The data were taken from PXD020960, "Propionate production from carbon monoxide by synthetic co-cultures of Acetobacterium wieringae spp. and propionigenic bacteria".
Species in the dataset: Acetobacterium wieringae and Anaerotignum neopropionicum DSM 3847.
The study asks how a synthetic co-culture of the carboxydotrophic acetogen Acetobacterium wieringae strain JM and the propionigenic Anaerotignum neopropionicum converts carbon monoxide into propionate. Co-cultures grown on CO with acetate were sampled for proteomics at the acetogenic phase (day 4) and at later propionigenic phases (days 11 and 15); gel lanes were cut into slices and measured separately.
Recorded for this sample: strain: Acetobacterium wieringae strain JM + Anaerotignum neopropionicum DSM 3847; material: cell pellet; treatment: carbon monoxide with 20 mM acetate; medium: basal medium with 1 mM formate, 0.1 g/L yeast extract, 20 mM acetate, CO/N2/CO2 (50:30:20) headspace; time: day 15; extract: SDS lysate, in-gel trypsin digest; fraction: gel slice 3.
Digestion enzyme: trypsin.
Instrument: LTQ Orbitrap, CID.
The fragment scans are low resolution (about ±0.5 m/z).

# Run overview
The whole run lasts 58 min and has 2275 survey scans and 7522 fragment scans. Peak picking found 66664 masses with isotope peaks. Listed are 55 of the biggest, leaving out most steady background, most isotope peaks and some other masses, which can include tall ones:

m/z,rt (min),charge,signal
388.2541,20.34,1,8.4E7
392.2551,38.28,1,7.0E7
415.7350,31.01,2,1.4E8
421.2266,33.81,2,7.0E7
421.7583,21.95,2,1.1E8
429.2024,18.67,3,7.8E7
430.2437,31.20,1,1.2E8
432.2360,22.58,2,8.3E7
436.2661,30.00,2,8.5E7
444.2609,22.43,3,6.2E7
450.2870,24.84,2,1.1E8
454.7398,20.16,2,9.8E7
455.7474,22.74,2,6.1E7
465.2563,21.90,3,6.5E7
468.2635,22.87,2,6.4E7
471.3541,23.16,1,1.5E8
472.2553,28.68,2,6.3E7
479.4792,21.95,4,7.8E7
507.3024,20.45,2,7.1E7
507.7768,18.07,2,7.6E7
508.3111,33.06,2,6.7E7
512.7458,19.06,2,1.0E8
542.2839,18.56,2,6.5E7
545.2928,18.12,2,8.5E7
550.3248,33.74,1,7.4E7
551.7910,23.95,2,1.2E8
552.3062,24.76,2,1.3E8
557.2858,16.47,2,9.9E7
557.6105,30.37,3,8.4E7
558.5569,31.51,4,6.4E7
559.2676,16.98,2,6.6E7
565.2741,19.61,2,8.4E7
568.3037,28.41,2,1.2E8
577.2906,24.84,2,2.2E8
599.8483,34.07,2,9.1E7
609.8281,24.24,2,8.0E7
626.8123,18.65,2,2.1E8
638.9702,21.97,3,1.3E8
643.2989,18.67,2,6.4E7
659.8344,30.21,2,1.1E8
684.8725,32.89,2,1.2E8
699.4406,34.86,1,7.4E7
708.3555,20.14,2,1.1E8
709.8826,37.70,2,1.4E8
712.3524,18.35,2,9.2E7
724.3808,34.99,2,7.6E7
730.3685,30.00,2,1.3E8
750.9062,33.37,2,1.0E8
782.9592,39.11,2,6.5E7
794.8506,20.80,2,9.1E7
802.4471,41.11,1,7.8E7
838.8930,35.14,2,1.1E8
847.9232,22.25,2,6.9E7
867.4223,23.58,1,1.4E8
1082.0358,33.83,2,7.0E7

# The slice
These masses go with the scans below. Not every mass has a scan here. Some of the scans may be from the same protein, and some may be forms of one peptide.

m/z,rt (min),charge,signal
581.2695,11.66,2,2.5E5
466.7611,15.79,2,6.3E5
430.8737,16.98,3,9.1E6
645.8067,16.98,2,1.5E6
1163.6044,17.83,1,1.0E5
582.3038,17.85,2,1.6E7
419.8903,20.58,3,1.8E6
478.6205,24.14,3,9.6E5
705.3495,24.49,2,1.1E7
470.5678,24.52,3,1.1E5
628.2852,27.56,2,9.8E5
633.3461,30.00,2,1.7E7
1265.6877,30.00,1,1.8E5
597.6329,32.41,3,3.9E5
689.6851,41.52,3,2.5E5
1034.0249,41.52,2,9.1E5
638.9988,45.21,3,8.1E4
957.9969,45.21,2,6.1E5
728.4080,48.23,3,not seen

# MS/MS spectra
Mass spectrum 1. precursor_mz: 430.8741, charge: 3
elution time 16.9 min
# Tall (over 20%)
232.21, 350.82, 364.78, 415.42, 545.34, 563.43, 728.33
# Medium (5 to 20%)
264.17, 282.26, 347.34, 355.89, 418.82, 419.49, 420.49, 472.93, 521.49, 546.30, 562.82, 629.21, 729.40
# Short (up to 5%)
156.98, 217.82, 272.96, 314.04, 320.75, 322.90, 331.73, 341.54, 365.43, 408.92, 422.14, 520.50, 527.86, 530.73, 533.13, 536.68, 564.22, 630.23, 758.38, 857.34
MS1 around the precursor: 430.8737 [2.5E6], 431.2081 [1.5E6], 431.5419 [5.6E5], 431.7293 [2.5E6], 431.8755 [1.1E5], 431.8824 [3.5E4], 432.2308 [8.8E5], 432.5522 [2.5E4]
Explained peaks:
| m/z | ion |
|---|---|
| 232.21 | y2 +GR |
| 347.34 | y3 +D |
| 563.43 | y5 +ES |
| 282.26 | y5++ |
| 331.73 | y6++ +V |
| 629.21 | b6 |
| 728.33 | b7 +V |
| 364.78 | b7++ |
| 857.34 | b8 +E |
| 472.93 | b9++ +S |
| 545.34 | y5-H2O |
| 355.89 | b7-H2O++ |
| 420.49 | b8-H2O++ |
| 546.30 | y5-H2O isotope |
| 729.40 | b7 isotope |
Assignment: SIHAYGVESDGR, confident
Protein: MurNAc-LAA domain-containing protein (FXB42_04285, A0A5D0WT33, Acetobacterium wieringae)

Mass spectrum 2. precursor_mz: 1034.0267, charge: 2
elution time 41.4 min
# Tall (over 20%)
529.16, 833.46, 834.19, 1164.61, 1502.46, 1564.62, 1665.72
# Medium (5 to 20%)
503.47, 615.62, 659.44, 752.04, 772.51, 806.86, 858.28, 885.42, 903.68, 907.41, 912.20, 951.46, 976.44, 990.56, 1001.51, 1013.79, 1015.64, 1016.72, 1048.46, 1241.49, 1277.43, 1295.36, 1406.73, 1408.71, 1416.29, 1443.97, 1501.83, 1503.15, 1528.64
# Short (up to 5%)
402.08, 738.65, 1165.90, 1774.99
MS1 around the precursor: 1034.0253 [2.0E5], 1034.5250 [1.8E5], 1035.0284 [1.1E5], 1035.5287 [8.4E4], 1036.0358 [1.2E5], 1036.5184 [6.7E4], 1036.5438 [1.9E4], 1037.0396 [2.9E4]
Explained peaks:
| m/z | ion |
|---|---|
| 503.47 | y4 |
| 659.44 | y6 +GV |
| 772.51 | y7 +L |
| 1001.51 | y9 +ND |
| 1164.61 | y10 +Y |
| 1502.46 | y13 +PQL |
| 752.04 | y13++ |
| 1665.72 | y14 +Y |
| 833.46 | y14++ |
| 402.08 | b5 |
| 903.68 | b9 |
| 1295.36 | b12 +YND |
| 1408.71 | b13 +L |
| 1564.62 | b15 +GV |
| 885.42 | b9-H2O |
| 1048.46 | b10-H2O |
| 1774.99 | b17-NH3 |
| 1277.43 | b12-H2O or y11 |
Assignment: GTGSVYPQLYNDLGVNLEK, probable
Protein: MurNAc-LAA domain-containing protein (FXB42_04285, A0A5D0WT33, Acetobacterium wieringae)

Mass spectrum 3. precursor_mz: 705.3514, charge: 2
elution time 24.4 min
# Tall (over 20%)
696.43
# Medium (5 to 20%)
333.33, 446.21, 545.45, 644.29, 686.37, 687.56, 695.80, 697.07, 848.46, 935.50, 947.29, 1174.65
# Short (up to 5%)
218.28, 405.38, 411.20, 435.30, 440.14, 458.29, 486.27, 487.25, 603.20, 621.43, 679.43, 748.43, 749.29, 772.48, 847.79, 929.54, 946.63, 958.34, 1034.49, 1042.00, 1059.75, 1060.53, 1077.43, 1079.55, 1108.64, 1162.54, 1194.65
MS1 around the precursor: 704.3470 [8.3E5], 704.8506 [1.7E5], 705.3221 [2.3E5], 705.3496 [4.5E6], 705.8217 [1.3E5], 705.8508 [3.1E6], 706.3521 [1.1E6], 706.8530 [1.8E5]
Explained peaks:
| m/z | ion |
|---|---|
| 218.28 | y2 +AK |
| 333.33 | y3 +D |
| 446.21 | y4 +I |
| 545.45 | y5 +V |
| 644.29 | y6 +V |
| 772.48 | y7 +Q |
| 935.50 | y8 +Y |
| 1079.55 | y10 +GS |
| 1194.65 | y11 +D |
| 1077.43 | b10 |
| 458.29 | b5-NH3 |
| 748.43 | b7-H2O |
| 749.29 | b7-NH3 |
| 848.46 | b8-NH3 |
| 947.29 | b9-NH3 |
| 1060.53 | b10-NH3 |
| 1174.65 | b11-H2O |
| 696.43 | p-H2O++ |
Assignment: QSDGSYQVVIDAK, confident
Protein: MurNAc-LAA domain-containing protein (FXB42_04285, A0A5D0WT33, Acetobacterium wieringae)

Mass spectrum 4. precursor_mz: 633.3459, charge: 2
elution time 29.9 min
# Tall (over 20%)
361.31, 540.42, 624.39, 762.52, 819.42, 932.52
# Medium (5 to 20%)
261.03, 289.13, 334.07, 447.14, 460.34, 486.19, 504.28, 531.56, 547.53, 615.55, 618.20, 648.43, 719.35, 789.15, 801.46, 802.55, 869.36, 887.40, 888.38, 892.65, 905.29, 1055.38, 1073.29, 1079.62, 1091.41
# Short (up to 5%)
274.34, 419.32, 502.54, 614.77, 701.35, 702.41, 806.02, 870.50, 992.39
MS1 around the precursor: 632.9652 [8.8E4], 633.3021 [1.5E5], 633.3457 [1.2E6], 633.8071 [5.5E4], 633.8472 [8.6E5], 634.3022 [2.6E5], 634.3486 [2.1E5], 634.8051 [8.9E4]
Explained peaks:
| m/z | ion |
|---|---|
| 274.34 | y2 +VR |
| 361.31 | y3 +S |
| 460.34 | y4 +V |
| 547.53 | y5 +S |
| 648.43 | y6 +T |
| 762.52 | y7 +N |
| 819.42 | y8 +G |
| 932.52 | y9 +L |
| 1079.62 | y10 +F |
| 540.42 | y10++ |
| 334.07 | b3 +SVF |
| 447.14 | b4 +L |
| 504.28 | b5 +G |
| 618.20 | b6 +N |
| 719.35 | b7 +T |
| 905.29 | b9 +SV |
| 992.39 | b10 +S |
| 1091.41 | b11 +V |
| 801.46 | y8-H2O |
| 802.55 | y8-NH3 |
| 531.56 | y10-H2O++ |
| 486.19 | b5-H2O |
| 701.35 | b7-H2O |
| 887.40 | b9-H2O |
| 419.32 | a4 |
| 624.39 | p-H2O++ |
| 888.38 | b9-H2O isotope |
Assignment: SVFLGNTSVSVR, confident
Protein: MurNAc-LAA domain-containing protein (FXB42_04285, A0A5D0WT33, Acetobacterium wieringae)

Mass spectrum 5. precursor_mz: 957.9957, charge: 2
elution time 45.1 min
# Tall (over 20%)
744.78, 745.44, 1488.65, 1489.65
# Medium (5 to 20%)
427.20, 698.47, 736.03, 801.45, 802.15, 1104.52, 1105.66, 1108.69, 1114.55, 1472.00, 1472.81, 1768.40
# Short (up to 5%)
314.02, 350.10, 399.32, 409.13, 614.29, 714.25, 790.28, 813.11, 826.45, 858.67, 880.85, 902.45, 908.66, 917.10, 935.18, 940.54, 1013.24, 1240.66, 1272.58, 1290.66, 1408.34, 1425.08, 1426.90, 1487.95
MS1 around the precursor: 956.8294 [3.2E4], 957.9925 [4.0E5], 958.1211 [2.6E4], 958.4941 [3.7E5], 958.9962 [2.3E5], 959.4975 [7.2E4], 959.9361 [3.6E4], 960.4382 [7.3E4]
Explained peaks:
| m/z | ion |
|---|---|
| 902.45 | y8 |
| 1104.52 | y10 +SD |
| 1290.66 | y11 +W |
| 1488.65 | y13 +PT |
| 744.78 | y13++ |
| 801.45 | y14++ +I |
| 314.02 | b3 +SIL |
| 427.20 | b4 +I |
| 1013.24 | b9 |
| 1240.66 | b11 +IN |
| 1272.58 | y11-H2O |
| 736.03 | y13-H2O++ |
| 409.13 | b4-H2O |
| 1108.69 | b10-H2O |
| 399.32 | a4 |
| 1105.66 | y10 isotope |
| 1489.65 | y13 isotope |
Assignment: SILIPTWSDINGQDDIK, probable
Protein: MurNAc-LAA domain-containing protein (FXB42_04285, A0A5D0WT33, Acetobacterium wieringae)

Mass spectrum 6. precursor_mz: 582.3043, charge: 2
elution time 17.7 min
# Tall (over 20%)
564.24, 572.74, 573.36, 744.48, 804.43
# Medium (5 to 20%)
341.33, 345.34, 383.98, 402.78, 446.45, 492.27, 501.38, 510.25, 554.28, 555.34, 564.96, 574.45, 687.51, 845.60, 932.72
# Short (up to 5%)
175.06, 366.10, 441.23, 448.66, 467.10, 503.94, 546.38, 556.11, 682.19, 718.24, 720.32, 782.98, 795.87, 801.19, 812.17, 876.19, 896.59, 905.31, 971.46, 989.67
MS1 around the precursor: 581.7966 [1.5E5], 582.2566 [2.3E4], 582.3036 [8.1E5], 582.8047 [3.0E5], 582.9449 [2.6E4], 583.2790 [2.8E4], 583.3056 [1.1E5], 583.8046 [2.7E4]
Explained peaks:
| m/z | ion |
|---|---|
| 175.06 | y1 +R |
| 345.34 | y3 +GI |
| 446.45 | y4 +T |
| 687.51 | y6 +LQ |
| 744.48 | y7 +G |
| 845.60 | y8 +T |
| 932.72 | y9 +S |
| 467.10 | y9++ |
| 510.25 | y10++ +S |
| 554.28 | y11++ +S |
| 718.24 | b8 |
| 989.67 | b11 +TGI |
| 501.38 | y10-H2O++ |
| 971.46 | b11-H2O |
| 573.36 | p-H2O++ |
Assignment: GSSSTGLQTGIR, confident
Protein: MurNAc-LAA domain-containing protein (FXB42_04285, A0A5D0WT33, Acetobacterium wieringae)

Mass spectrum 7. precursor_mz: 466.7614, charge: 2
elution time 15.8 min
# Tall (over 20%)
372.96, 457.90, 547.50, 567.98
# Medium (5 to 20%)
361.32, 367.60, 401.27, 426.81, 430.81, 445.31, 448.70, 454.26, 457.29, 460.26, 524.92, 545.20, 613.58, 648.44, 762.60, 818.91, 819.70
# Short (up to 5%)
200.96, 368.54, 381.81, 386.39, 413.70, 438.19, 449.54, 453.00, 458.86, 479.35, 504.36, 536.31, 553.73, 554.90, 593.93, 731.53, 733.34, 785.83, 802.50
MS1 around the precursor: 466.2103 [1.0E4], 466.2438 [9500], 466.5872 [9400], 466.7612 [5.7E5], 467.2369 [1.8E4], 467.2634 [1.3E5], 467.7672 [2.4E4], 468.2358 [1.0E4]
Relative to scan 4, the neutral mass is about 333.17 Da lighter. Recurring here: that scan's y3, y4, y5, y6, y7 and y8. Moved by the same mass: that scan's b7 to 386.39 (b4 here).
Explained peaks:
| m/z | ion |
|---|---|
| 361.32 | y3 +SVR |
| 460.26 | y4 +V |
| 547.50 | y5 +S |
| 648.44 | y6 +T |
| 762.60 | y7 +N |
| 381.81 | y7++ |
| 819.70 | y8 +G |
| 386.39 | b4 |
| 372.96 | y7-H2O++ |
| 802.50 | y8-NH3 |
| 445.31 | a5 |
| 457.90 | p-H2O++ |
Assignment: LGNTSVSVR, confident
Protein: MurNAc-LAA domain-containing protein (FXB42_04285, A0A5D0WT33, Acetobacterium wieringae)

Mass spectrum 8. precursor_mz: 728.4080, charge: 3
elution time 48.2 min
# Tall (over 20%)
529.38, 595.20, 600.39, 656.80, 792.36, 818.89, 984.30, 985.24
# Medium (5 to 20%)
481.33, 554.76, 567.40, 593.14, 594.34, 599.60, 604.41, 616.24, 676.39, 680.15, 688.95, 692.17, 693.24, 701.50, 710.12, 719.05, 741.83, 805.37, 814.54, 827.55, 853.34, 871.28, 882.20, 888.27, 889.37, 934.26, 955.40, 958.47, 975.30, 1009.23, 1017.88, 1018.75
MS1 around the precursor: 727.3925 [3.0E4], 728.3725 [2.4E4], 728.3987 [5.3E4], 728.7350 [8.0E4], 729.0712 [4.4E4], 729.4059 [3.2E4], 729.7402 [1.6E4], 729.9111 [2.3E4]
Explained peaks:
| m/z | ion |
|---|---|
| 600.39 | y6 |
| 701.50 | y7 +T |
| 814.54 | y8 +I |
| 958.47 | y10 +SG |
| 741.83 | b15++ |
| 792.36 | b16++ +T |
| 934.26 | b19++ +APN[Deamidated] |
| 554.76 | b11-H2O++ |
| 604.41 | b12-H2O++ |
| 676.39 | b14-H2O++ |
| 818.89 | b17-H2O++ |
| 529.38 | y5 or y11++ |
| 656.80 | b13++ or y14-H2O++ |
| 853.34 | b8 or y9-H2O |
Assignment: AVVNENIITATVSGITAPN[Deamidated]GIK, likely
Protein: MurNAc-LAA domain-containing protein (FXB42_04285, A0A5D0WT33, Acetobacterium wieringae), if the peptide is right

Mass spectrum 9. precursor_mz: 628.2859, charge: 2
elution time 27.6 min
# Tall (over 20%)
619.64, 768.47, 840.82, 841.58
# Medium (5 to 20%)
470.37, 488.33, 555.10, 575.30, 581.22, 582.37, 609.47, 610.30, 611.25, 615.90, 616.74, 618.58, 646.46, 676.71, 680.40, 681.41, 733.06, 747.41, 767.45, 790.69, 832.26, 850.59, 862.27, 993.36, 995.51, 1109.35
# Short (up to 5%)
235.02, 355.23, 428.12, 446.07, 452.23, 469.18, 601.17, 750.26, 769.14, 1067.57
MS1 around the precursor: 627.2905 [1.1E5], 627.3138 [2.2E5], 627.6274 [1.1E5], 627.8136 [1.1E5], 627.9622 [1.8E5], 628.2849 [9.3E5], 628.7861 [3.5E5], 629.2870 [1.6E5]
Explained peaks:
| m/z | ion |
|---|---|
| 488.33 | y4 |
| 575.30 | y5 +S |
| 646.46 | y6 +A |
| 747.41 | y7 +T |
| 862.27 | y8 +D |
| 993.36 | y9 +M |
| 610.30 | b5 |
| 681.41 | b6 +A |
| 768.47 | b7 +S |
| 995.51 | b9 +NI |
| 1109.35 | b10 +N |
| 470.37 | y4-H2O |
| 750.26 | b7-H2O |
| 235.02 | a2 |
| 619.64 | p-H2O++ |
| 611.25 | b5 isotope |
Assignment: DFMDTASNINK, confident
Protein: Methionine import ATP-binding protein MetN (metN_2, A0A136WE88, Anaerotignum neopropionicum)

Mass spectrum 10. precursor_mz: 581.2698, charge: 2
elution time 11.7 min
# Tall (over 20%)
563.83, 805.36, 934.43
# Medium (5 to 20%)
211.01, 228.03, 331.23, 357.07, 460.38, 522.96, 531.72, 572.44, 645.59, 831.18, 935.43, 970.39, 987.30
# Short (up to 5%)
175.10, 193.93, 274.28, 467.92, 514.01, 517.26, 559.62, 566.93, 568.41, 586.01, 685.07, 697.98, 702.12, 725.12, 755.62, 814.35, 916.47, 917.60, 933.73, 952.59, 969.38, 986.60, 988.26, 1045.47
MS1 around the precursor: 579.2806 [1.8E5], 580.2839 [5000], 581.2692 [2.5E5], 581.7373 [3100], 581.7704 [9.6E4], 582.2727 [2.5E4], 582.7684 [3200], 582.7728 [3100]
Explained peaks:
| m/z | ion |
|---|---|
| 175.10 | y1 +R |
| 274.28 | y2 +V |
| 331.23 | y3 +G |
| 460.38 | y4 +E |
| 645.59 | y6 +NA |
| 805.36 | y7 +C[Carbamidomethyl] |
| 934.43 | y8 +E |
| 467.92 | y8++ |
| 531.72 | y9++ +Q |
| 228.03 | b2 +VQ |
| 357.07 | b3 +E |
| 517.26 | b4 +C[Carbamidomethyl] |
| 702.12 | b6 +NA |
| 831.18 | b7 +E |
| 987.30 | b9 +GV |
| 916.47 | y8-H2O |
| 1045.47 | y9-NH3 |
| 522.96 | y9-H2O++ |
| 211.01 | b2-NH3 |
| 685.07 | b6-NH3 |
| 814.35 | b7-NH3 |
| 969.38 | b9-H2O |
| 970.39 | b9-NH3 |
| 572.44 | p-H2O++ |
| 917.60 | y8-H2O isotope |
| 935.43 | y8 isotope |
| 988.26 | b9 isotope |
Assignment: VQEC[Carbamidomethyl]NAEGVR, confident
Protein: MurNAc-LAA domain-containing protein (FXB42_04285, A0A5D0WT33, Acetobacterium wieringae)

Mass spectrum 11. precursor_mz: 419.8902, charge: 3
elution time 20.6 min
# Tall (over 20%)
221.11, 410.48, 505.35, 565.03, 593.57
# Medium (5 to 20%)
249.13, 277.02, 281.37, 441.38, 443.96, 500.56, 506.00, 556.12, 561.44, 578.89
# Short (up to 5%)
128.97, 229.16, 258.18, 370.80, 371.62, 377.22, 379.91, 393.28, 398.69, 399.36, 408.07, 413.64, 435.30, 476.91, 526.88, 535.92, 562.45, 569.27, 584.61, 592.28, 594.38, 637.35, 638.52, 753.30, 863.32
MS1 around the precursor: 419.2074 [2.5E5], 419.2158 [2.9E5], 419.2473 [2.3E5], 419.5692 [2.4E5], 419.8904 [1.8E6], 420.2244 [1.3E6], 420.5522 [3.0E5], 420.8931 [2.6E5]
Explained peaks:
| m/z | ion |
|---|---|
| 753.30 | y7 |
| 441.38 | y9++ +GA |
| 476.91 | y10++ +A |
| 578.89 | y12++ +FG |
| 249.13 | b2 +TF |
| 281.37 | b7++ |
| 221.11 | a2 |
| 505.35 | y11++ or b6 |
Assignment: TFGAGAGEIHAVK, confident
Protein: Methionine import ATP-binding protein MetN (metN_2, A0A136WE88, Anaerotignum neopropionicum)

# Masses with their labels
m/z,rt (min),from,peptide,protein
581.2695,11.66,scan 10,VQEC[Carbamidomethyl]NAEGVR,MurNAc-LAA domain-containing protein (A0A5D0WT33)
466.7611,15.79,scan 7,LGNTSVSVR,MurNAc-LAA domain-containing protein (A0A5D0WT33)
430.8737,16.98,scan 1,SIHAYGVESDGR,MurNAc-LAA domain-containing protein (A0A5D0WT33)
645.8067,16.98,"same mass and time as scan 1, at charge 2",SIHAYGVESDGR,MurNAc-LAA domain-containing protein (A0A5D0WT33)
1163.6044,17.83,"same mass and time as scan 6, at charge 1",GSSSTGLQTGIR,MurNAc-LAA domain-containing protein (A0A5D0WT33)
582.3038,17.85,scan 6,GSSSTGLQTGIR,MurNAc-LAA domain-containing protein (A0A5D0WT33)
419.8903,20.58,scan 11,TFGAGAGEIHAVK,Methionine import ATP-binding protein MetN (A0A136WE88)
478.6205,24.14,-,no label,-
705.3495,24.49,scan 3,QSDGSYQVVIDAK,MurNAc-LAA domain-containing protein (A0A5D0WT33)
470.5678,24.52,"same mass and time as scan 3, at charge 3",QSDGSYQVVIDAK,MurNAc-LAA domain-containing protein (A0A5D0WT33)
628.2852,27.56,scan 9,DFMDTASNINK,Methionine import ATP-binding protein MetN (A0A136WE88)
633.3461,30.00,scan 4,SVFLGNTSVSVR,MurNAc-LAA domain-containing protein (A0A5D0WT33)
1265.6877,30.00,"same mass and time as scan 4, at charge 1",SVFLGNTSVSVR,MurNAc-LAA domain-containing protein (A0A5D0WT33)
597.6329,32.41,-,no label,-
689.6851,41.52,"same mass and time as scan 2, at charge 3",GTGSVYPQLYNDLGVNLEK,MurNAc-LAA domain-containing protein (A0A5D0WT33)
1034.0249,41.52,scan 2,GTGSVYPQLYNDLGVNLEK,MurNAc-LAA domain-containing protein (A0A5D0WT33)
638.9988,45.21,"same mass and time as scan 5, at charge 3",SILIPTWSDINGQDDIK,MurNAc-LAA domain-containing protein (A0A5D0WT33)
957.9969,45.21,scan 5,SILIPTWSDINGQDDIK,MurNAc-LAA domain-containing protein (A0A5D0WT33)
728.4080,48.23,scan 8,AVVNENIITATVSGITAPN[Deamidated]GIK (uncertain),"MurNAc-LAA domain-containing protein (A0A5D0WT33), if the peptide is right"

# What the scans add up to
- Scans 1, 2, 3, 4, 5, 6, 7 and 10: 8 peptides of MurNAc-LAA domain-containing protein (FXB42_04285, A0A5D0WT33, Acetobacterium wieringae). These scans cover residues 700-716, 723-735, 745-768, 791-809, 815-824 and 871-882 of its 941 residues. Scan 8 may belong here too.
- Scans 9 and 11: 2 peptides of Methionine import ATP-binding protein MetN (metN_2, A0A136WE88, Anaerotignum neopropionicum). These scans cover residues 10-22 and 239-249 of its 343 residues.